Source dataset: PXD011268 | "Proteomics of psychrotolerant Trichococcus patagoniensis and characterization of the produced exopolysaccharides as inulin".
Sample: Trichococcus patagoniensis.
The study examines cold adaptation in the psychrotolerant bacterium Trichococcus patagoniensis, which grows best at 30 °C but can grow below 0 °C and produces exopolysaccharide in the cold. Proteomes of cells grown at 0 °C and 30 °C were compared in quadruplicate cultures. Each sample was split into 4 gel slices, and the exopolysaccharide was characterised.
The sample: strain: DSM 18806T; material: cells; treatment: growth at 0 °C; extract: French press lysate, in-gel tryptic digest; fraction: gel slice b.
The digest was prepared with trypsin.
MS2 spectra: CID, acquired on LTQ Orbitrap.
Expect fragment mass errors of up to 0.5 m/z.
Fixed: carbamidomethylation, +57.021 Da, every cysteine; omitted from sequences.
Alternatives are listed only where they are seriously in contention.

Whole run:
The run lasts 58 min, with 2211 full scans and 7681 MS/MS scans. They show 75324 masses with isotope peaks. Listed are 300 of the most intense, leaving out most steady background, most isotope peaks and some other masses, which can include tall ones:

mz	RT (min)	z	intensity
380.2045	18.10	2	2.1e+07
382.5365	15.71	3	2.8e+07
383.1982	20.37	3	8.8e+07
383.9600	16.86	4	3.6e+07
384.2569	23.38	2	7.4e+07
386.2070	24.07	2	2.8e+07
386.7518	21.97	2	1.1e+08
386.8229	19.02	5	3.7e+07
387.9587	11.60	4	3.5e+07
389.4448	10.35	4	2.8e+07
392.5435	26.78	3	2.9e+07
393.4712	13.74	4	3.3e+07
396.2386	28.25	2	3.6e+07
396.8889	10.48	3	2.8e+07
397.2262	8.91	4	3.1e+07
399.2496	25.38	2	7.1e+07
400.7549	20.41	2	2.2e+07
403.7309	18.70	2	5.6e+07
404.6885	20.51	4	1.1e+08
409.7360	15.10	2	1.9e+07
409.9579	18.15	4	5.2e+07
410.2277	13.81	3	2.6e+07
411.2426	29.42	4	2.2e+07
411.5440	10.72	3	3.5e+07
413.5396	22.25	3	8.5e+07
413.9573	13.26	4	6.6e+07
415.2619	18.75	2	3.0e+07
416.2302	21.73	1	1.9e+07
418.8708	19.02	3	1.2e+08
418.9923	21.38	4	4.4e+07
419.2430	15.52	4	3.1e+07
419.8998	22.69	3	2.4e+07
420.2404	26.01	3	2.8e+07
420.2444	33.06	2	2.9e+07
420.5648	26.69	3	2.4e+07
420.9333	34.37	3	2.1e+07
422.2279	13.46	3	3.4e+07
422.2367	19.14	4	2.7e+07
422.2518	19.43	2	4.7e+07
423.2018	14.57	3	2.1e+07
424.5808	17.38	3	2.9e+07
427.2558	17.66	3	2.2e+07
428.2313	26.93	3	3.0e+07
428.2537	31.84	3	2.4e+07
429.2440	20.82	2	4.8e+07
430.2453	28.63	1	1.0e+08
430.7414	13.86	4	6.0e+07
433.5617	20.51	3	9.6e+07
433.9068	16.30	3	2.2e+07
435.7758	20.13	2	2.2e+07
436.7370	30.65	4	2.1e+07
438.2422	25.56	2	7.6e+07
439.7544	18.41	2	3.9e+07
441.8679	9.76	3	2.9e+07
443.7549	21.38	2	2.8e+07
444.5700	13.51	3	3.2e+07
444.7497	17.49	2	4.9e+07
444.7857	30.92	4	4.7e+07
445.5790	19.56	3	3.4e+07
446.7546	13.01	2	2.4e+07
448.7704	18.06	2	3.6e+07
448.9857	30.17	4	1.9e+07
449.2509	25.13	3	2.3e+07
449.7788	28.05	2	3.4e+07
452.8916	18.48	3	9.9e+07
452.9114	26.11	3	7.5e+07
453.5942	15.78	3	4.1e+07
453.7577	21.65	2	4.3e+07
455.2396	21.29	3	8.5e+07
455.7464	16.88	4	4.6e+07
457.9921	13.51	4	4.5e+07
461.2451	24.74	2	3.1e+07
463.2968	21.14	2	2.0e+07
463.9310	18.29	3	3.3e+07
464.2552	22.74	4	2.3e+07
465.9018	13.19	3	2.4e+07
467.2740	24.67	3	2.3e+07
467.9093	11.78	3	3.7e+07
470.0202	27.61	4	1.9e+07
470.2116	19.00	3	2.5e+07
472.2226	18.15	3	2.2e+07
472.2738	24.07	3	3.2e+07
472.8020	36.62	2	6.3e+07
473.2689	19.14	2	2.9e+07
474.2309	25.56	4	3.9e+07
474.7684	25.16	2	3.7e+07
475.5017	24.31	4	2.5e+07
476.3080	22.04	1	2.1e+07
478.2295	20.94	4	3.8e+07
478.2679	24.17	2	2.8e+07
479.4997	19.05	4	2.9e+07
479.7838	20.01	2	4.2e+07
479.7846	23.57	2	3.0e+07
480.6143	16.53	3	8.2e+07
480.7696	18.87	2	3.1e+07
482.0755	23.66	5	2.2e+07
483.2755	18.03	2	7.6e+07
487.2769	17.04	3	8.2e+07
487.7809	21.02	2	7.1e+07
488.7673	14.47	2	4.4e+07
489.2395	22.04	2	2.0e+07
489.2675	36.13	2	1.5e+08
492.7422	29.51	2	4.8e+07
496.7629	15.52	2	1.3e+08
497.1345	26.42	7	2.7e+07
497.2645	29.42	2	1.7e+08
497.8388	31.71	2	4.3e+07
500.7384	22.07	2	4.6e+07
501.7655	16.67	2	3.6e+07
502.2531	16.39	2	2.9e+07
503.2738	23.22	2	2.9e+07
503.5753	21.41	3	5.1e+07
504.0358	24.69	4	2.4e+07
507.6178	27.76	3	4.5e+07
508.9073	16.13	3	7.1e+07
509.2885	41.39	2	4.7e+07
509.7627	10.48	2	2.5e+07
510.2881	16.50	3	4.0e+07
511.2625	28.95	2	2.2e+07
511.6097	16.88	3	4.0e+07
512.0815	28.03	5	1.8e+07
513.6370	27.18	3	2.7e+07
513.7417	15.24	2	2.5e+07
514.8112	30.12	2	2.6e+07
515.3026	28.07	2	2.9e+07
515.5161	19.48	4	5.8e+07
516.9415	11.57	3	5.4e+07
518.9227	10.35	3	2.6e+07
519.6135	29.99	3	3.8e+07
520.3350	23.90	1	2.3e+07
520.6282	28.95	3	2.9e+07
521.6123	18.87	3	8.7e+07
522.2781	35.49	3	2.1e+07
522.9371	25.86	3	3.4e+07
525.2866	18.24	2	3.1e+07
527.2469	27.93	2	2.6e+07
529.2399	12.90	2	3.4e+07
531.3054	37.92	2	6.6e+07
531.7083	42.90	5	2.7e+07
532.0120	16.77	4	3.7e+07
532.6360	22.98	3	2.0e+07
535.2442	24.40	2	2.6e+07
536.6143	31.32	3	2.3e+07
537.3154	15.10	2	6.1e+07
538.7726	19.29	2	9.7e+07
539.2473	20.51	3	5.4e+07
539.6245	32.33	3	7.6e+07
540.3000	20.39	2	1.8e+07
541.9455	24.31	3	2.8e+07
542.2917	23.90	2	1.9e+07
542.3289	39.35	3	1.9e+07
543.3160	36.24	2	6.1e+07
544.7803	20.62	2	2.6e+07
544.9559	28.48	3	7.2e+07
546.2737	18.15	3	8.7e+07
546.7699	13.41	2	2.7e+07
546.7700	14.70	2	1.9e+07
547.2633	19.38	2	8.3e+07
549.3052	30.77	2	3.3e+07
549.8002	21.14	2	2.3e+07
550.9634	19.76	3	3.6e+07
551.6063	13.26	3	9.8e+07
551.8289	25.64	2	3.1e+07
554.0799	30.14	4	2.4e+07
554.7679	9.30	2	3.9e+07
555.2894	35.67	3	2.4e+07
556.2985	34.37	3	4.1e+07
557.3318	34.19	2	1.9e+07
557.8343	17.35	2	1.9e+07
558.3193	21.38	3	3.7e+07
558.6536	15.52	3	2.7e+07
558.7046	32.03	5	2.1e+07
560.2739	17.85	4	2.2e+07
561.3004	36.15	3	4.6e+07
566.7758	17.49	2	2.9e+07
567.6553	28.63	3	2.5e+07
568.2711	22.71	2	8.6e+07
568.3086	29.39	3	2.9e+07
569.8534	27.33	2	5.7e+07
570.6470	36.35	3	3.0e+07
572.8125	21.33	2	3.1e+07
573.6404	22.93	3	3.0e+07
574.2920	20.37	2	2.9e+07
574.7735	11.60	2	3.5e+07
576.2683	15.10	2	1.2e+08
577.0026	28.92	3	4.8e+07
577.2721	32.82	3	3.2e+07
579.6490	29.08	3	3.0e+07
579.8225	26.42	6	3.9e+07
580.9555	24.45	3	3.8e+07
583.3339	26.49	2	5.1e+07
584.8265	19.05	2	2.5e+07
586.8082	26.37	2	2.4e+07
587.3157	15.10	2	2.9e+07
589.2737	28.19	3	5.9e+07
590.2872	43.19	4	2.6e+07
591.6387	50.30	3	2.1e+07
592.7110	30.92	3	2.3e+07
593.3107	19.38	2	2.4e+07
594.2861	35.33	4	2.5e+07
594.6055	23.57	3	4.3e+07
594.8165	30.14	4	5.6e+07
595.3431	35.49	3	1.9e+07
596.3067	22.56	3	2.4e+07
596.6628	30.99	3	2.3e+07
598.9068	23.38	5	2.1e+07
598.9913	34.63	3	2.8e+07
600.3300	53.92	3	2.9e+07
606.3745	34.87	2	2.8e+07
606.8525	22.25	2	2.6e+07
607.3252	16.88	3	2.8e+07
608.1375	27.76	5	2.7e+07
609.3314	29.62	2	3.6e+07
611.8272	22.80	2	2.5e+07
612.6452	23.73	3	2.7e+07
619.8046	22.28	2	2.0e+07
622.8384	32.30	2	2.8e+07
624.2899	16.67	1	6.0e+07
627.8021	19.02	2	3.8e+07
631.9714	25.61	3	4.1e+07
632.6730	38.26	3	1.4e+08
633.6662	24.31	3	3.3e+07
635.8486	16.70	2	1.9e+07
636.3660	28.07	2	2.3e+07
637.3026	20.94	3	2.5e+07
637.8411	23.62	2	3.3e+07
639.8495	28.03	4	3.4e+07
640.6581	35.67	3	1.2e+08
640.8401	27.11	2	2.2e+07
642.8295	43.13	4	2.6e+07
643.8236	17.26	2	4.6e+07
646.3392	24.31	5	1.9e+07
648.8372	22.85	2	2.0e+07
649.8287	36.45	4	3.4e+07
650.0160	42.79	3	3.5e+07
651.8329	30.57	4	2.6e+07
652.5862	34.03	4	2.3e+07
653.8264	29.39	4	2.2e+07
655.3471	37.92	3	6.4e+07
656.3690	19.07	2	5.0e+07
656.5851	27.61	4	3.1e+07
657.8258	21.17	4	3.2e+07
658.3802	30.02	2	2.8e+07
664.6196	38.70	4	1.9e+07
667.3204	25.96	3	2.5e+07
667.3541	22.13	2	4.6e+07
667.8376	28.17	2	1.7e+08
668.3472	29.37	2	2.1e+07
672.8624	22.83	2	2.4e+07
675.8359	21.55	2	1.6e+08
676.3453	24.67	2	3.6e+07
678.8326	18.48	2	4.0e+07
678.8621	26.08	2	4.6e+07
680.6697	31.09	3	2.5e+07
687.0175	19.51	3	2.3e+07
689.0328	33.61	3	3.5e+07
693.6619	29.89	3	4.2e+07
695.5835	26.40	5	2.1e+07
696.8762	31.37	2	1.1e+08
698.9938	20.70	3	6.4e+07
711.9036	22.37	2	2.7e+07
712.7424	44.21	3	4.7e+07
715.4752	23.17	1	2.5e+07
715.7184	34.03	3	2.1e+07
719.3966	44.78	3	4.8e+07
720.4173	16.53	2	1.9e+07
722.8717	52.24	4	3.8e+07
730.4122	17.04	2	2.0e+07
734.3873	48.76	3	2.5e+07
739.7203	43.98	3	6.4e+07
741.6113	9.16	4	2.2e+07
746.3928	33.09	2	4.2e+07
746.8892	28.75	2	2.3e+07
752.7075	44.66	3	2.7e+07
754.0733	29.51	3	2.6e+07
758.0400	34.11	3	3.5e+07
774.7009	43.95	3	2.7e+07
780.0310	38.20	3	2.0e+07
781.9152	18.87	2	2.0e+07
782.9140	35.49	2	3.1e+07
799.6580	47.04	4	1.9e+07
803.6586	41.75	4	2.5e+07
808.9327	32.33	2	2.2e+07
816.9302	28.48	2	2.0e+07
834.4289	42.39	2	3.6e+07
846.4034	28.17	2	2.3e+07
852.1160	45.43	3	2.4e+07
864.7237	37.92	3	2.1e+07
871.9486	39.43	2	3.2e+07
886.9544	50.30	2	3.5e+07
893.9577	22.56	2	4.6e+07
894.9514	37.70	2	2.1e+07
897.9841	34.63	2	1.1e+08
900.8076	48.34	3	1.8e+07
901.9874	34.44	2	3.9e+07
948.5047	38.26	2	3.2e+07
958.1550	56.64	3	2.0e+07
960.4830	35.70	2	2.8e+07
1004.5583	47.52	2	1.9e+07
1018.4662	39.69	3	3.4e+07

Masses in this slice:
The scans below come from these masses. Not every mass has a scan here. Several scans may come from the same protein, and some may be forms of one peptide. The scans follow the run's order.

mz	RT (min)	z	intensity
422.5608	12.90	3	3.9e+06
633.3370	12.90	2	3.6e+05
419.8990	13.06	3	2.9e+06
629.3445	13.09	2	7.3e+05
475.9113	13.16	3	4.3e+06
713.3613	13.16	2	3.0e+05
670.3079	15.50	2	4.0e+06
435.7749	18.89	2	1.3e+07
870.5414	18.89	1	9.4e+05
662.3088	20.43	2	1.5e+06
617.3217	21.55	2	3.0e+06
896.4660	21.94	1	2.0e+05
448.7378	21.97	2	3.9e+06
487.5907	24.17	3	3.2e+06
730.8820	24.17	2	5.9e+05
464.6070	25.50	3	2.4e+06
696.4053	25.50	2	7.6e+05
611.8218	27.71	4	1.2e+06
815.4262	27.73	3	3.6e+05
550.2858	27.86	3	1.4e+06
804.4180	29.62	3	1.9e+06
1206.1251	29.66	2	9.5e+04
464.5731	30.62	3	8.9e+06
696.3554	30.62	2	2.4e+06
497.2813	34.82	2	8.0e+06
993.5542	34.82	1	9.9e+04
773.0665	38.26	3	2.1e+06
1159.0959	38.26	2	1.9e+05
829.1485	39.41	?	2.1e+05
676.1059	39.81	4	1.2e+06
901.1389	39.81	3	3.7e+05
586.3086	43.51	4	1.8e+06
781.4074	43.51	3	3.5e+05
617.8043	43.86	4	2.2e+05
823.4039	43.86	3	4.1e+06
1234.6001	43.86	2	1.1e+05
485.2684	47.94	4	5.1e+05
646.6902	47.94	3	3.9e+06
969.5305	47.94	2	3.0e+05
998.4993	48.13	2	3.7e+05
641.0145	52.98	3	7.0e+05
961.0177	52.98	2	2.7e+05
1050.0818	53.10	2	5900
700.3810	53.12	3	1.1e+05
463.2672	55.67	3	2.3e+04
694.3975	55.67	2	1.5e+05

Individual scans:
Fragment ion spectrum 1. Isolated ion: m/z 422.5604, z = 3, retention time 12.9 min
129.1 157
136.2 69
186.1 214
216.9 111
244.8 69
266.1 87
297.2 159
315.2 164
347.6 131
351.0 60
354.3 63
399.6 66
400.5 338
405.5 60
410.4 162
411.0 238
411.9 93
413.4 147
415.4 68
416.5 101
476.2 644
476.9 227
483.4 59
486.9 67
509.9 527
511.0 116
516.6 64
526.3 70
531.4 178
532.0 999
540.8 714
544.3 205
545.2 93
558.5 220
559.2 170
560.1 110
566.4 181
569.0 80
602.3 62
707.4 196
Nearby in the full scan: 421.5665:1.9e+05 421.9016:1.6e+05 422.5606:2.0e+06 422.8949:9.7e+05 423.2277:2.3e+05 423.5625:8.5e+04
Interpretation: GKEPFYSRPGK
How sure: firm, 99%
Source protein: Ribonuclease R (rnr, A0A2T5IN73)
Marked peaks:
129.1  y1-H2O
136.2  imm Y
186.1  b2
297.2  b3-H2O
315.2  b3
354.3  y6++
416.5  precursor-H2O+++
476.2  y8++
483.4  b8++
526.3  y5-H2O
532.0  b9++
540.8  y9++
544.3  y5
545.2  y5 isotope
559.2  b5
707.4  y6

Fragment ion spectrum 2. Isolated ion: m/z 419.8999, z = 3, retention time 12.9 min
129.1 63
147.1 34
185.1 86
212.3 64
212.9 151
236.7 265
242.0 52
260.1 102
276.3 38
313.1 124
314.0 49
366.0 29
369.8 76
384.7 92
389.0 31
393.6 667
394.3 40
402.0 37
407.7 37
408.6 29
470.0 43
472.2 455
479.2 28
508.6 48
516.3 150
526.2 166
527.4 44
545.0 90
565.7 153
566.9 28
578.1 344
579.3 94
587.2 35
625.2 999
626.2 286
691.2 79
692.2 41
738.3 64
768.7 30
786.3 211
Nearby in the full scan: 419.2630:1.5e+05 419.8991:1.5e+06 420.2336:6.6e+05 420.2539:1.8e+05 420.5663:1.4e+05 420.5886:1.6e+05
Interpretation: IKVENSDPVTR
How sure: firm, 99%
Source protein: Ribonuclease R (rnr, A0A2T5IN73)
Marked peaks:
236.7  y4++
242.0  b2
313.1  a3
384.7  b7-H2O++
393.6  b7++
470.0  b4
472.2  y4
508.6  y9++
587.2  y5
786.3  b7

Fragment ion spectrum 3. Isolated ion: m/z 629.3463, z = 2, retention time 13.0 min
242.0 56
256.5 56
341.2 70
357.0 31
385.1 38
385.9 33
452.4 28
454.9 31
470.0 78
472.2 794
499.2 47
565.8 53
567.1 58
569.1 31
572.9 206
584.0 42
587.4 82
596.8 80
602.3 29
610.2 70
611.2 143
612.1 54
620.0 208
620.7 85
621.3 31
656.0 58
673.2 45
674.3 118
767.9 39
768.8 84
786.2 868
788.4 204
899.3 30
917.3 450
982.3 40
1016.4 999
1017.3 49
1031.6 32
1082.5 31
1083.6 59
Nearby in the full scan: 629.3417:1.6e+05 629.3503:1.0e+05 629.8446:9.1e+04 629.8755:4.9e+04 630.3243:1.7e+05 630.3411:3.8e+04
The same neutral mass as scan 2, in a different charge state and at about the same time. Recurring here: scan 2's b2, b7, y4 and y5.
Interpretation: IKVENSDPVTR
How sure: firm, 99%
Source protein: Ribonuclease R (rnr, A0A2T5IN73)
Marked peaks:
242.0  b2
341.2  b3
452.4  b4-H2O
472.2  y4
572.9  y10++
587.4  y5
620.0  precursor-H2O++
674.3  y6
786.2  b7
788.4  y7
917.3  y8
982.3  b9
1016.4  y9
1017.3  y9 isotope
1083.6  b10

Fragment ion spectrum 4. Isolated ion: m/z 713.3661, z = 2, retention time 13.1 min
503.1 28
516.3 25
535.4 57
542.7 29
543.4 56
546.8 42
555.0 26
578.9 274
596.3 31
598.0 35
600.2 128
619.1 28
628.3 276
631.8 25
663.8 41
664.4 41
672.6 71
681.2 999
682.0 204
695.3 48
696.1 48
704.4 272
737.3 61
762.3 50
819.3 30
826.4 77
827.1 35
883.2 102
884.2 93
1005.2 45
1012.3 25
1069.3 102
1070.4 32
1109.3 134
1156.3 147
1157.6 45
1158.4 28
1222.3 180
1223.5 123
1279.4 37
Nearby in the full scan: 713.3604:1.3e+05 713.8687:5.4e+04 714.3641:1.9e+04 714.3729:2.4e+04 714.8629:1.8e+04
Interpretation: VAVSGQM(ox)HGPEIGK
How sure: firm, 99%
Source protein: Glutamate--tRNA ligase (gltX, A0A2T5IJI4)
Marked peaks:
578.9  y11++
600.2  y6
628.3  y12++
663.8  y13++
704.4  precursor-H2O++
737.3  y7
826.4  b8
883.2  b9
1012.3  y9
1069.3  y10
1070.4  y10 isotope
1109.3  b11
1156.3  y11
1222.3  b12
1223.5  b12 isotope
1279.4  b13

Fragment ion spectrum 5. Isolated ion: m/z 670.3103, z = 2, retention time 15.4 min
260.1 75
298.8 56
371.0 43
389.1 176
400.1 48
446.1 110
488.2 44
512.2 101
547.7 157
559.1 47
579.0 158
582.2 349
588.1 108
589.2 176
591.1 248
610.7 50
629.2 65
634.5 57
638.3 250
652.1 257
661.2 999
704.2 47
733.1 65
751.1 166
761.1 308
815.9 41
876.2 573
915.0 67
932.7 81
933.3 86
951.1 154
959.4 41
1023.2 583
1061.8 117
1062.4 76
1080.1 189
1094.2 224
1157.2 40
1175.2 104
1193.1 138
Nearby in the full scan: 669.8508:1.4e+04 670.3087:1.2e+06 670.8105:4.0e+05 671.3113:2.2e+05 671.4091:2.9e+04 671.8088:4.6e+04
Interpretation: TGSAM(ox)DGDTVELK
How sure: firm, 99%
Source protein: Ribonuclease R (rnr, A0A2T5IN73)
Marked peaks:
260.1  y2
298.8  b4-H2O
371.0  y3-H2O
389.1  y3
446.1  b5-H2O
488.2  y4
512.2  y9++
547.7  y10++
579.0  b6
582.2  y11-H2O++
589.2  y5
591.1  y11++
610.7  y12-H2O++
661.2  precursor-H2O++
704.2  y6
733.1  b8-H2O
751.1  b8
761.1  y7
876.2  y8
933.3  b10-H2O
951.1  b10
1023.2  y9
1080.1  b11
1094.2  y10
1175.2  b12-H2O
1193.1  b12

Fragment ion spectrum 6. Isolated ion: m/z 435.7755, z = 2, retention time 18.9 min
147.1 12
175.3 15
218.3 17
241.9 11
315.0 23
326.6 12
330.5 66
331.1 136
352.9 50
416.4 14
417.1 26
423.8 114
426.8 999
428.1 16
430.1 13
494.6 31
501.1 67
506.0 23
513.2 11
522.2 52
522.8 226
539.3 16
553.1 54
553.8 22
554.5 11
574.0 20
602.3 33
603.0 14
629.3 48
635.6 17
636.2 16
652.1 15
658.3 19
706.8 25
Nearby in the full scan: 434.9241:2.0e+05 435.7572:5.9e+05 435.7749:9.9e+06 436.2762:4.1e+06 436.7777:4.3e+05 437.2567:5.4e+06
Interpretation: QLQAVLAK
How sure: firm, 99%
Source protein: Ribonuclease R (rnr, A0A2T5IN73)
Marked peaks:
331.1  y3
352.9  b3-NH3
426.8  precursor-H2O++
501.1  y5
522.2  b5-H2O
629.3  y6

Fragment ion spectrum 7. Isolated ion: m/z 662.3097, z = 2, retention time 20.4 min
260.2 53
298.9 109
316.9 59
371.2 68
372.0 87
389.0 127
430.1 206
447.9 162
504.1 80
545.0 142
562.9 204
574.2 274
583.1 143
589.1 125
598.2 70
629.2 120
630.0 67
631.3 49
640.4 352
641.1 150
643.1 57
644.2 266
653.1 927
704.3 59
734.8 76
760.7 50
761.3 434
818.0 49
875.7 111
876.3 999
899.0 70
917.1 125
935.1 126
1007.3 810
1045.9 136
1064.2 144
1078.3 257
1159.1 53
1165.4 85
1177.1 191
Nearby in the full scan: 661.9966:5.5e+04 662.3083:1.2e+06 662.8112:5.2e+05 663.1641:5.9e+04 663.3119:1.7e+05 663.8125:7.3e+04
Compared with scan 5, this peptide measures about 16.00 Da lighter. The peaks in common include that scan's y2, y3, y5, y6, y7 and y8. Shifted by that mass: scan 5's b6 to 562.9, b8 to 734.8, b10 to 935.1, b11 to 1064.2, b12 to 1177.1.
Interpretation: TGSAMDGDTVELK
How sure: firm, 99%
Source protein: Ribonuclease R (rnr, A0A2T5IN73)
Marked peaks:
260.2  y2
298.9  b4-H2O
316.9  b4
371.2  y3-H2O
372.0  y3-NH3 or y7-H2O++
389.0  y3
447.9  b5
504.1  y9++
545.0  b6-H2O
562.9  b6
574.2  y11-H2O++
583.1  y11++
589.1  y5
653.1  precursor-H2O++
704.3  y6
734.8  b8
761.3  y7
818.0  b9-H2O
876.3  y8
917.1  b10-H2O
935.1  b10
1007.3  y9
1064.2  b11
1078.3  y10
1159.1  b12-H2O
1165.4  y11
1177.1  b12

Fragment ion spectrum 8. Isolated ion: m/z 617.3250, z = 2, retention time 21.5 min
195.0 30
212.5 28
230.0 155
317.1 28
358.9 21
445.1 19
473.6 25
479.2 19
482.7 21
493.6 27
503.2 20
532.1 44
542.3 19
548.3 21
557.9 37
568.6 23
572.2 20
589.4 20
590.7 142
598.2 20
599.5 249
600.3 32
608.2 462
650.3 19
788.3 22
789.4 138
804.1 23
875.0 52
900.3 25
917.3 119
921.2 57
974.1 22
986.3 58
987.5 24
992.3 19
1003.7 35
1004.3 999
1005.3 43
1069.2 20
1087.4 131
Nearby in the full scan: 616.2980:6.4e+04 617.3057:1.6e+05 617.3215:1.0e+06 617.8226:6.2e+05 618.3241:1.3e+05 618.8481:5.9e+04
Interpretation: TQSQSDLDLVK
How sure: firm, 99%
Source protein: Ribonuclease R (rnr, A0A2T5IN73)
Marked peaks:
230.0  b2
317.1  b3
445.1  b4
532.1  b5
608.2  precursor-H2O++
789.4  y7
900.3  y8-NH3
917.3  y8
986.3  y9-H2O
1004.3  y9
1005.3  y9 isotope
1087.4  b10

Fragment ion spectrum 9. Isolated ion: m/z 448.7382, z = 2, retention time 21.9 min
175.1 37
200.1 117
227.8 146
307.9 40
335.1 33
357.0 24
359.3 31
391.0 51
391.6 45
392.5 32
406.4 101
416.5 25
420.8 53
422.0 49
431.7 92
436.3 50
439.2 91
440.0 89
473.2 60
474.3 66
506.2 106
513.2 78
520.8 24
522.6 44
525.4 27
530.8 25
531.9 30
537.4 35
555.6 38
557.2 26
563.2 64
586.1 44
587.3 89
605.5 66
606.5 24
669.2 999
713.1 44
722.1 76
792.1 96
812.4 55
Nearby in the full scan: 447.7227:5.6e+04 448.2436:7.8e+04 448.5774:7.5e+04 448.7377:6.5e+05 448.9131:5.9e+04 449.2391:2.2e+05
Interpretation: NLYM(ox)AIR
How sure: firm, 99%
Source protein: Glutamate--tRNA ligase (gltX, A0A2T5IJI4)
Marked peaks:
175.1  y1
200.1  a2
227.8  b2
335.1  y5++
391.0  b3
391.6  y6++
506.2  y4
669.2  y5

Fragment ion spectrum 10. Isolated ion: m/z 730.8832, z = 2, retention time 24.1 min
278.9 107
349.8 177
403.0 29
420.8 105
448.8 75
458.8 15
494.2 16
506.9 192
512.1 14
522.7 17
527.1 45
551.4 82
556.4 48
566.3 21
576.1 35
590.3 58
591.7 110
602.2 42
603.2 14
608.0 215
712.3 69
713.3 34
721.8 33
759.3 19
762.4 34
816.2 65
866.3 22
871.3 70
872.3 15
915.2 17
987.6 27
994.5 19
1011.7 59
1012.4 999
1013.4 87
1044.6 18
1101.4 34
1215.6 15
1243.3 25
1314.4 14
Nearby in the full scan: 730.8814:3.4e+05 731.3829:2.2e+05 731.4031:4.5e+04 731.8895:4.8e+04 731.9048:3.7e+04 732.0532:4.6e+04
Interpretation: YDAVPVGHYGLAAK
How sure: firm, 99%
Source protein: Ribonuclease R (rnr, A0A2T5IN73)
Marked peaks:
278.9  b2
349.8  b3
506.9  y10++
556.4  y11++
591.7  y12++
721.8  precursor-H2O++
816.2  y8
1012.4  y10
1013.4  y10 isotope

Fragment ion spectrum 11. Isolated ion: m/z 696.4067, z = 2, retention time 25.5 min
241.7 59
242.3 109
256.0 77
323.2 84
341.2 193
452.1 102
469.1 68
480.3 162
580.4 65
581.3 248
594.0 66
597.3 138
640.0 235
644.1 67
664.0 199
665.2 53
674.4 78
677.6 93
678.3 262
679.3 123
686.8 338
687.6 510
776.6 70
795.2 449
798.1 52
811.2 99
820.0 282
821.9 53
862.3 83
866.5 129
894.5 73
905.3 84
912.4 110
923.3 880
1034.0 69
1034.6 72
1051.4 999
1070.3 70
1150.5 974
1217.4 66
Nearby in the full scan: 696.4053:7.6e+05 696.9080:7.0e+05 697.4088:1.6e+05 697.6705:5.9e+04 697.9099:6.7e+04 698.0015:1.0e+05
Interpretation: LKVQGATLTGTFR
How sure: firm, 99%
Source protein: Ribonuclease R (rnr, A0A2T5IN73)
Marked peaks:
242.3  b2
323.2  b3-H2O
341.2  b3
452.1  b4-NH3
469.1  b4
480.3  y4
580.4  b6-NH3
581.3  y5
597.3  b6
640.0  y12++
687.6  precursor-H2O++
795.2  y7
866.5  y8
894.5  b9-H2O
905.3  y9-H2O
912.4  b9
923.3  y9
1034.6  y10-NH3
1051.4  y10
1070.3  b11
1150.5  y11
1217.4  b12

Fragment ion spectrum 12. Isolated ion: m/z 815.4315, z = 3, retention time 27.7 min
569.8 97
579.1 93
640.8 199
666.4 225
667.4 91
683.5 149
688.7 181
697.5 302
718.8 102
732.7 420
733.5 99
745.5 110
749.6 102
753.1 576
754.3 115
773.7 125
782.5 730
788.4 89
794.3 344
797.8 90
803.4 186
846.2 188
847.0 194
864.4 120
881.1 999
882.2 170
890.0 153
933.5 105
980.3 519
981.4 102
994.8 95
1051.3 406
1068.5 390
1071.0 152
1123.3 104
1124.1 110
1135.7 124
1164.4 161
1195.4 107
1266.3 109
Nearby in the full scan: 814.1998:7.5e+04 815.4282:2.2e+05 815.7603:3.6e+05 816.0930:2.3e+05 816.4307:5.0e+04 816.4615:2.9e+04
Interpretation: VVEKWKGQLPDIAVQSSQM(ox)ER
How sure: firm, 99%
Source protein: Ribonuclease R (rnr, A0A2T5IN73)
Marked peaks:
579.1  y4
688.7  y12++
697.5  b12++
732.7  b13++
745.5  y13++
749.6  y19+++
753.1  y6
754.3  y6 isotope
782.5  b14++
847.0  b15++
881.1  y7
882.2  y7 isotope
890.0  b16++
933.5  b17++
980.3  y8
981.4  y8 isotope
994.8  y17++
1051.3  y9
1068.5  b9
1071.0  b19++
1135.7  b20++
1164.4  y10

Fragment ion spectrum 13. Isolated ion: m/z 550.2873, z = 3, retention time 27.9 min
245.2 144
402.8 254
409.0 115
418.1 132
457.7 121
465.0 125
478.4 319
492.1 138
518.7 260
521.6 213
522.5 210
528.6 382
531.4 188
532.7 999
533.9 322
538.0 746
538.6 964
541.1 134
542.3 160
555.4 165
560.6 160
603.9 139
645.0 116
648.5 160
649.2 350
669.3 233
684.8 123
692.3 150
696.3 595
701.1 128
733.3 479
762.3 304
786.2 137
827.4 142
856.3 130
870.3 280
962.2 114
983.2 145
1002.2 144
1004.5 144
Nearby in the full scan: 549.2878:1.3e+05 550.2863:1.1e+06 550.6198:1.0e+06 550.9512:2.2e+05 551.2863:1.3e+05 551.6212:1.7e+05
Interpretation: EKSLAHLNSFLDKM(ox)
How sure: firm, 99%
Source protein: Glutamate--tRNA ligase (gltX, A0A2T5IJI4)
Marked peaks:
409.0  y3
492.1  y8++
555.4  b10-H2O++
560.6  y9++
669.3  y5
696.3  y12++
733.3  b13-H2O++
870.3  y7

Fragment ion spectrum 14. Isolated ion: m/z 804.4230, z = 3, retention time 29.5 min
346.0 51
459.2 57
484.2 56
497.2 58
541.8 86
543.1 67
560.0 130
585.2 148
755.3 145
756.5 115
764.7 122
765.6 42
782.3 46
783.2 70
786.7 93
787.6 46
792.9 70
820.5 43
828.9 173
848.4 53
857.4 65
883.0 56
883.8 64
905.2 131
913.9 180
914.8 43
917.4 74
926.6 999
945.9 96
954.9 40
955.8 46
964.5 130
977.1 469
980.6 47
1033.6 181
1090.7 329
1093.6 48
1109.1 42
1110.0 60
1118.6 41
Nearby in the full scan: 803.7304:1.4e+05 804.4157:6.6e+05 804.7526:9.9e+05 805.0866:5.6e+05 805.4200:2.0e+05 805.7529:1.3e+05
Interpretation: CANLTPSQQAEKEAQGITPVIR
How sure: firm, 99%
Source protein: Glutamate--tRNA ligase (gltX, A0A2T5IJI4)
Marked peaks:
346.0  b3
459.2  b4
484.2  y4
543.1  b5-NH3
560.0  b5
585.2  y5
755.3  y7
764.7  b14++
828.9  b15++
857.4  b16++
905.2  b17-H2O++ or b17-NH3++
913.9  b17++
917.4  y17-H2O++
926.6  y17++
964.5  b18++
977.1  y18++
1033.6  y19++
1090.7  y20++
1110.0  b21-H2O++

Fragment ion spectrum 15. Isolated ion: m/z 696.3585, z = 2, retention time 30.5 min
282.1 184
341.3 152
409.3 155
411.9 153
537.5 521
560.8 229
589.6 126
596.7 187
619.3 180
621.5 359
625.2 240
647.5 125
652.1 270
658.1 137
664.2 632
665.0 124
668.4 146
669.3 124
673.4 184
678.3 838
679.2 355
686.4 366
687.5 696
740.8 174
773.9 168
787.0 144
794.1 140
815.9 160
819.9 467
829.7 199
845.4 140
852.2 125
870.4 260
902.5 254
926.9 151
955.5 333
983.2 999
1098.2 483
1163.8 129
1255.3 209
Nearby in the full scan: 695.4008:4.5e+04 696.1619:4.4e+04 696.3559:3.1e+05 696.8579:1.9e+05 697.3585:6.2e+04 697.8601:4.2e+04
Interpretation: SLAHLNSFLDKM(ox)
How sure: firm, 99%
Source protein: Glutamate--tRNA ligase (gltX, A0A2T5IJI4)
Marked peaks:
560.8  y9++
652.1  y5-NH3
687.5  precursor-H2O++
852.2  b8-H2O or y7-H2O
870.4  b8 or y7
983.2  y8
1098.2  b10

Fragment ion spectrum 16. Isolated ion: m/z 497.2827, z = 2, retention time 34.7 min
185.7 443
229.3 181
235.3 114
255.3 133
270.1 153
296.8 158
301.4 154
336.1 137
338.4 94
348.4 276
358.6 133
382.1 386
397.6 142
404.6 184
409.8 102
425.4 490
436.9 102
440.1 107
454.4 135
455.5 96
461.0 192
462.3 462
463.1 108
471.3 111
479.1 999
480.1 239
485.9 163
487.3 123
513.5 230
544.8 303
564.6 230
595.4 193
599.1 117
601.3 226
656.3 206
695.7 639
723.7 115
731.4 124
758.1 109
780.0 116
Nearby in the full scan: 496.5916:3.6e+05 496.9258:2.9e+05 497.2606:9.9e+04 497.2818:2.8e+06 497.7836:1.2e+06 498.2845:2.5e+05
Interpretation: ANLPFIYR
How sure: good, 85%
Source protein: Ribonuclease R (rnr, A0A2T5IN73)
Marked peaks:
185.7  b2
348.4  y5++
404.6  y6++
656.3  b6

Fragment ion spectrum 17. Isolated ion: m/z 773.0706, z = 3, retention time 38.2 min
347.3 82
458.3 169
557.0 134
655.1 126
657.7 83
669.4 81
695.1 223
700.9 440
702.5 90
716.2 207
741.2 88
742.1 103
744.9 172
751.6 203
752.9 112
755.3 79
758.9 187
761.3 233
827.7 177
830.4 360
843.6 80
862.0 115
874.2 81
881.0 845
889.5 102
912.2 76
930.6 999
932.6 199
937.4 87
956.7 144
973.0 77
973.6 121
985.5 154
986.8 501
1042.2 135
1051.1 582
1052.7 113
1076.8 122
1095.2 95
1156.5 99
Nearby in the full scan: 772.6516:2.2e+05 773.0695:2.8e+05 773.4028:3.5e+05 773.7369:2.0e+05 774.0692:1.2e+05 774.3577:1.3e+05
Interpretation: SEQIVTIDGADAKDLDDAISLK
How sure: good, 90%
Source protein: Ribonuclease R (rnr, A0A2T5IN73)
Marked peaks:
347.3  y3
458.3  b4
700.9  y20+++
716.2  y14++
761.3  y7
830.4  y16++
874.2  y8
881.0  y17++
930.6  y18++
986.8  y19++
1042.2  y20-H2O++
1051.1  y20++

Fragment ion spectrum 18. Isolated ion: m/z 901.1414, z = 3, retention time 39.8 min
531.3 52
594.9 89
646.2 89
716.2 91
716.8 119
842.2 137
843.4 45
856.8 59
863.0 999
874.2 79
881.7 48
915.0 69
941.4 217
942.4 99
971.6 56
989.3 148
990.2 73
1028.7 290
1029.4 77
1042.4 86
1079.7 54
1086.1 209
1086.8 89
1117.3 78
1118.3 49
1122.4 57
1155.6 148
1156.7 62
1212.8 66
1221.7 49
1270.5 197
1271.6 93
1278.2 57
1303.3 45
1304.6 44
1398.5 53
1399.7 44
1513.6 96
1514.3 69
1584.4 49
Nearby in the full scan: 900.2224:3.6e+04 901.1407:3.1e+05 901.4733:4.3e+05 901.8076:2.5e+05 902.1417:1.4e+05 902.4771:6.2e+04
Interpretation: DLRSEQIVTIDGADAKDLDDAISLK
How sure: firm, 99%
Source protein: Ribonuclease R (rnr, A0A2T5IN73)
Marked peaks:
531.3  y5
594.9  y11++
646.2  y6
716.8  y14++
842.2  b7
843.4  b7 isotope
863.0  y24+++
874.2  y8
941.4  b8
942.4  b8 isotope
989.3  y9
990.2  y9 isotope
1028.7  b19++
1042.4  b9
1086.1  b20++
1117.3  y10
1118.3  y10 isotope
1155.6  b10
1156.7  b10 isotope
1221.7  b23++
1270.5  b11
1271.6  b11 isotope
1278.2  b24++
1303.3  y12
1398.5  b13
1399.7  b13 isotope
1513.6  b14

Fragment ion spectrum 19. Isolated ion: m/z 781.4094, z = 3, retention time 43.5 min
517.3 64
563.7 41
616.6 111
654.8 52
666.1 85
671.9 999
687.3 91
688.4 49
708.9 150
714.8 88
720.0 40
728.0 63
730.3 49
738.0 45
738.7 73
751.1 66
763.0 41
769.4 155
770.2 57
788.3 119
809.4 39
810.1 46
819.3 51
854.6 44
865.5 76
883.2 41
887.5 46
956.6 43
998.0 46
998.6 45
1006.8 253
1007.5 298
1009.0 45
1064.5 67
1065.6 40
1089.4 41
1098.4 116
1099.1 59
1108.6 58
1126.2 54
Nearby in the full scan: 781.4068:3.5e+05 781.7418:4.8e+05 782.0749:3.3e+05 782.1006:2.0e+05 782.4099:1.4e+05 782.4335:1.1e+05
Interpretation: EAEPWNDKGVEAEVTAVLTRK
How sure: firm, 99%
Source protein: Ribonuclease R (rnr, A0A2T5IN73)
Marked peaks:
517.3  y4
563.7  b10++
616.6  y5
671.9  y18+++
687.3  y6
688.4  y6 isotope
714.8  y19+++
751.1  y14++
788.3  y7
865.5  y16++
887.5  y8
1007.5  y18++

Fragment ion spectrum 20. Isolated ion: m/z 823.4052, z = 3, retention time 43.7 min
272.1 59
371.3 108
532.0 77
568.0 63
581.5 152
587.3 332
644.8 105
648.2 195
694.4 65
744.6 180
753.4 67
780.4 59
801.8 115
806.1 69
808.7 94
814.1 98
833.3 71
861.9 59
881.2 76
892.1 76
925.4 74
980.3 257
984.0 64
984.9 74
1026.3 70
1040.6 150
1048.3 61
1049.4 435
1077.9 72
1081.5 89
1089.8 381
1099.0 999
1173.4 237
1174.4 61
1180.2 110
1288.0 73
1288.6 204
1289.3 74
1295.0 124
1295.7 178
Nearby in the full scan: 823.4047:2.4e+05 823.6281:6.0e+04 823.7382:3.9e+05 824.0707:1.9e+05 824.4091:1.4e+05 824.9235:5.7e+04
Interpretation: SNDRGFGFVTVDPNESDLFVPR
How sure: good, 90%
Source protein: Ribonuclease R (rnr, A0A2T5IN73)
Marked peaks:
272.1  y2
371.3  y3
587.3  y10++
644.8  y11++
648.2  b12++
694.4  y12++
744.6  y13++ or b14-H2O++
833.3  y7
861.9  b16++
881.2  b8
980.3  b9
1040.6  b19-H2O++
1049.4  b19++
1081.5  b10
1089.8  b20-H2O++
1099.0  b20++
1173.4  y10
1174.4  y10 isotope
1288.6  y11
1295.7  b12

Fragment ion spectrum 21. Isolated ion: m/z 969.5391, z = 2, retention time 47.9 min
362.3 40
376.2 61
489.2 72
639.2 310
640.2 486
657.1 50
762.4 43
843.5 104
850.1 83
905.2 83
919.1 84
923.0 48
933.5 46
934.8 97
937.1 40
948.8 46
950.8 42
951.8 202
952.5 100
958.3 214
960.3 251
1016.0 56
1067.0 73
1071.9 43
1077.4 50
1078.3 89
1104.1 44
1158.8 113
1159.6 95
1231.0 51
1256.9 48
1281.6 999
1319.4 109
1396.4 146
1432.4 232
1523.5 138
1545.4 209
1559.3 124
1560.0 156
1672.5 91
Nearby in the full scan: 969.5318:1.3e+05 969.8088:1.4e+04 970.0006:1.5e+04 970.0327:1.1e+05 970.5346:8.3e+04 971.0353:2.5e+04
Interpretation: QHIYDPLIDQLLLSNR
How sure: firm, 99%
Source protein: Glutamate--tRNA ligase (gltX, A0A2T5IJI4)
Marked peaks:
362.3  b3-NH3
376.2  y3
489.2  y4
639.2  b5-H2O
640.2  b5-NH3
657.1  b5
843.5  y7
850.1  b7-NH3
905.2  y15++
952.5  a8
958.3  y8
960.3  precursor-H2O++
1077.4  b9-H2O
1078.3  b9-NH3
1281.6  y11
1319.4  b11-NH3
1396.4  y12
1432.4  b12-NH3
1560.0  y13
1672.5  y14

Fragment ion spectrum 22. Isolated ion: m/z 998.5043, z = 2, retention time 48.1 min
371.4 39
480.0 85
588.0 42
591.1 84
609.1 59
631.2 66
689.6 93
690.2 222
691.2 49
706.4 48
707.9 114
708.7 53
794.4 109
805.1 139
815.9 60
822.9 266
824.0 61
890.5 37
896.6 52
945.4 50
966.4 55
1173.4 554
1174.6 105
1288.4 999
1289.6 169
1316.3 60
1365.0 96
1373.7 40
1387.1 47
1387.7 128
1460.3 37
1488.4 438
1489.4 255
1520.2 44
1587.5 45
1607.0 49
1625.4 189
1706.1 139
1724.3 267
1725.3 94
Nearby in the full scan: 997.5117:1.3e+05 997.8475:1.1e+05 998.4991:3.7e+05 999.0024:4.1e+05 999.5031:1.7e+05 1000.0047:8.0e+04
Against scan 20, the neutral mass is about 472.20 Da lighter. Shared peaks include that scan's y10 and y11. Moved by the same mass: scan 20's b10 to 609.1 (b6 here).
Interpretation: GFGFVTVDPNESDLFVPR
How sure: firm, 99%
Source protein: Ribonuclease R (rnr, A0A2T5IN73)
Marked peaks:
480.0  a5
591.1  b6-H2O
609.1  b6
631.2  y5
690.2  b7-H2O
691.2  b7-H2O isotope
794.4  y14++
805.1  b8-H2O
822.9  b8
824.0  b8 isotope
896.6  y16++
945.4  y8-NH3
1173.4  y10
1174.6  y10 isotope
1288.4  y11
1289.6  y11 isotope
1387.7  y12
1460.3  b14-H2O
1488.4  y13
1489.4  y13 isotope
1587.5  y14
1625.4  b15
1724.3  b16
1725.3  b16 isotope

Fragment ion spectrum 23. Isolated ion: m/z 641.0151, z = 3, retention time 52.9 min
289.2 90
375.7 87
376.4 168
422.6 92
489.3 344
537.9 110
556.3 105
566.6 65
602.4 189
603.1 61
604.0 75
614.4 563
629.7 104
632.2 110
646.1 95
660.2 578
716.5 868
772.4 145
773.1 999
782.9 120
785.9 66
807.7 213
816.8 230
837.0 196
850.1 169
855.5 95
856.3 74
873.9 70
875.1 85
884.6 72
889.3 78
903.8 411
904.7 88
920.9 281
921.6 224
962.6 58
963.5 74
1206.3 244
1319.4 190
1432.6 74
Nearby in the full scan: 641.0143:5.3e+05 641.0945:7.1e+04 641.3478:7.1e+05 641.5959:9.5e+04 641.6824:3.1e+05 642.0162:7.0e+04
Interpretation: (pyro)-QHIYDPLIDQLLLSNR
How sure: firm, 99%
Source protein: Glutamate--tRNA ligase (gltX, A0A2T5IJI4)
Marked peaks:
289.2  y2
376.4  y3
422.6  y7++
489.3  y4
602.4  y5
632.2  y11-H2O++
660.2  b11++
716.5  b12++
773.1  b13++
816.8  b14++
837.0  y14++
873.9  b15++
963.5  b8
1206.3  b10
1319.4  b11
1432.6  b12

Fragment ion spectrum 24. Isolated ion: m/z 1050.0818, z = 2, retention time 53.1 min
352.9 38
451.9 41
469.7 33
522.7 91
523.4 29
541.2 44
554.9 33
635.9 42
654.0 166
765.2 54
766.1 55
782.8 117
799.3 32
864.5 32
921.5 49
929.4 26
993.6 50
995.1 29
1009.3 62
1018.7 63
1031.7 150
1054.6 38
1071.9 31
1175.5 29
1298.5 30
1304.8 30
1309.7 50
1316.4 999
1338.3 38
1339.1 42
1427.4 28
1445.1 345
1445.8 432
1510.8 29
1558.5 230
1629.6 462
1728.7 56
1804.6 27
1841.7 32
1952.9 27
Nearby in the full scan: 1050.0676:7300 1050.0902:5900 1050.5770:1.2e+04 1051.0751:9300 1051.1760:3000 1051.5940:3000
Interpretation: EQLVAIEPFEEAEILGAIK
How sure: good, 90%
Source protein: Glutamate--tRNA ligase (gltX, A0A2T5IJI4)
Marked peaks:
352.9  b3-H2O
451.9  b4-H2O
541.2  b5
654.0  b6
765.2  b7-H2O
766.1  b7-NH3
921.5  y17++
1009.3  b9-H2O
1298.5  y12-H2O
1316.4  y12
1338.3  b12-H2O
1427.4  y13-H2O
1445.8  y13
1558.5  y14
1629.6  y15
1728.7  y16
1841.7  y17

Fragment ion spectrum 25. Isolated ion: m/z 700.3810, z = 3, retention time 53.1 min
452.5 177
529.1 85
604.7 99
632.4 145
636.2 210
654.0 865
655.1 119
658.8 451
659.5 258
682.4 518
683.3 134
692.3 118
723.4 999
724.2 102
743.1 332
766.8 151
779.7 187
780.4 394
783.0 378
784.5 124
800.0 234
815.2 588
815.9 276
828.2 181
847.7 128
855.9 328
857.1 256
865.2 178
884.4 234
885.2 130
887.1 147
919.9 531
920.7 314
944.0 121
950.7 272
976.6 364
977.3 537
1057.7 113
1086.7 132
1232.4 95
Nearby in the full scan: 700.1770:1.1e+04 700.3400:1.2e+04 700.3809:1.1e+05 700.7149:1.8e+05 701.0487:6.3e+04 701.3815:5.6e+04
Interpretation: EQLVAIEPFEEAEILGAIK
How sure: good, 90%
Source protein: Glutamate--tRNA ligase (gltX, A0A2T5IJI4)
Marked peaks:
654.0  b6
655.1  b6 isotope
658.8  y12++
723.4  y13++
743.1  y7 or b13++
780.4  y14++
783.0  b7
800.0  b14++
815.2  y15++
865.2  y16++
885.2  b16++
977.3  b18++

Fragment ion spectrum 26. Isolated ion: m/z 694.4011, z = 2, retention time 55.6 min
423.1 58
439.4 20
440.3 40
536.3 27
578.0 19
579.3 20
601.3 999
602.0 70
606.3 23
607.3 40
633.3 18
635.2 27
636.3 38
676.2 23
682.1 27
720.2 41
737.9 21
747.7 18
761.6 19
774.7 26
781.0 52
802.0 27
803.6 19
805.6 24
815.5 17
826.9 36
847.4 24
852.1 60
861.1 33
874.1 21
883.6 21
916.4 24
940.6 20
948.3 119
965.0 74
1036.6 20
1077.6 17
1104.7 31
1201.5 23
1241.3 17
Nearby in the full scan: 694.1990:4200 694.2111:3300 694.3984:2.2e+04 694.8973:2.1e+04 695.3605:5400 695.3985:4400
Interpretation: DAPGVDILAILYK
How sure: firm, 99%
Source protein: Ribonuclease R (rnr, A0A2T5IN73)
Marked peaks:
423.1  y3
536.3  y4
601.3  y11++
607.3  y5
720.2  y6
781.0  b8
852.1  b9
948.3  y8
1201.5  y11

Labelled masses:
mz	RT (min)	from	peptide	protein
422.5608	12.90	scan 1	GKEPFYSRPGK	rnr
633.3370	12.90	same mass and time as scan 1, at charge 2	GKEPFYSRPGK	rnr
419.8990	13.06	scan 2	IKVENSDPVTR	rnr
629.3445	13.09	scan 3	IKVENSDPVTR	rnr
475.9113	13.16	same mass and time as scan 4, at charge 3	VAVSGQM(ox)HGPEIGK	gltX
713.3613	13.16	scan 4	VAVSGQM(ox)HGPEIGK	gltX
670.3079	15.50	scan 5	TGSAM(ox)DGDTVELK	rnr
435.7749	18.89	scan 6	QLQAVLAK	rnr
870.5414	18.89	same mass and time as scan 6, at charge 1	QLQAVLAK	rnr
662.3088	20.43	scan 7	TGSAMDGDTVELK	rnr
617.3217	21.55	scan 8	TQSQSDLDLVK	rnr
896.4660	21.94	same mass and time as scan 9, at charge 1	NLYM(ox)AIR	gltX
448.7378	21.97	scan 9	NLYM(ox)AIR	gltX
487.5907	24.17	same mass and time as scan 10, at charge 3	YDAVPVGHYGLAAK	rnr
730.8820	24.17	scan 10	YDAVPVGHYGLAAK	rnr
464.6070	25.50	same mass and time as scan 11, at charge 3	LKVQGATLTGTFR	rnr
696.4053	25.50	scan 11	LKVQGATLTGTFR	rnr
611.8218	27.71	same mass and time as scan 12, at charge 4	VVEKWKGQLPDIAVQSSQM(ox)ER	rnr
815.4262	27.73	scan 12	VVEKWKGQLPDIAVQSSQM(ox)ER	rnr
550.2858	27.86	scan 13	EKSLAHLNSFLDKM(ox)	gltX
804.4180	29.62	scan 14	CANLTPSQQAEKEAQGITPVIR	gltX
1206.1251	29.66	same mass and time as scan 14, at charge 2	CANLTPSQQAEKEAQGITPVIR	gltX
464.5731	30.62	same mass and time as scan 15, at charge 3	SLAHLNSFLDKM(ox)	gltX
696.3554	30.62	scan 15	SLAHLNSFLDKM(ox)	gltX
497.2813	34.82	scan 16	ANLPFIYR	rnr
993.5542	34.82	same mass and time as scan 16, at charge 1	ANLPFIYR	rnr
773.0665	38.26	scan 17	SEQIVTIDGADAKDLDDAISLK	rnr
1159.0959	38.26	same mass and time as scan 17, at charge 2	SEQIVTIDGADAKDLDDAISLK	rnr
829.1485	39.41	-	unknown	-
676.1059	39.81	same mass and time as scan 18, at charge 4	DLRSEQIVTIDGADAKDLDDAISLK	rnr
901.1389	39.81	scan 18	DLRSEQIVTIDGADAKDLDDAISLK	rnr
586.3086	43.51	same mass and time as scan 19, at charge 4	EAEPWNDKGVEAEVTAVLTRK	rnr
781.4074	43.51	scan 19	EAEPWNDKGVEAEVTAVLTRK	rnr
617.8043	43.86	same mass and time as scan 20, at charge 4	SNDRGFGFVTVDPNESDLFVPR	rnr
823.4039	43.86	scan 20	SNDRGFGFVTVDPNESDLFVPR	rnr
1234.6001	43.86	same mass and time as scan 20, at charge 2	SNDRGFGFVTVDPNESDLFVPR	rnr
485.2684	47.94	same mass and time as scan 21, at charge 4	QHIYDPLIDQLLLSNR	gltX
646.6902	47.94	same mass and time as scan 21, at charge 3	QHIYDPLIDQLLLSNR	gltX
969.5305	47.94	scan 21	QHIYDPLIDQLLLSNR	gltX
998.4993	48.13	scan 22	GFGFVTVDPNESDLFVPR	rnr
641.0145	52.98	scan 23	(pyro)-QHIYDPLIDQLLLSNR	gltX
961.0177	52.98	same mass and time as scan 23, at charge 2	(pyro)-QHIYDPLIDQLLLSNR	gltX
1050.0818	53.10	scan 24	EQLVAIEPFEEAEILGAIK	gltX
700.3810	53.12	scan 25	EQLVAIEPFEEAEILGAIK	gltX
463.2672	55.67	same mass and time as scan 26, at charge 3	DAPGVDILAILYK	rnr
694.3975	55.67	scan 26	DAPGVDILAILYK	rnr

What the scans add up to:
- Scans 1, 2, 3, 5, 6, 7, 8, 10, 11, 12, 16, 17, 18, 19, 20, 22 and 26: 15 peptides of Ribonuclease R (rnr, A0A2T5IN73). These scans cover residues 66-100, 103-115, 119-139, 219-231, 263-287, 479-486, 521-528, 551-564, 597-617, 703-713, 726-736 and 766-776 of its 788 residues.
- Scans 4, 9, 13, 14, 15, 21, 23, 24 and 25: 7 peptides of Glutamate--tRNA ligase (gltX, A0A2T5IJI4). These scans cover residues 89-104, 135-156, 418-436, 448-468 and 476-489 of its 489 residues.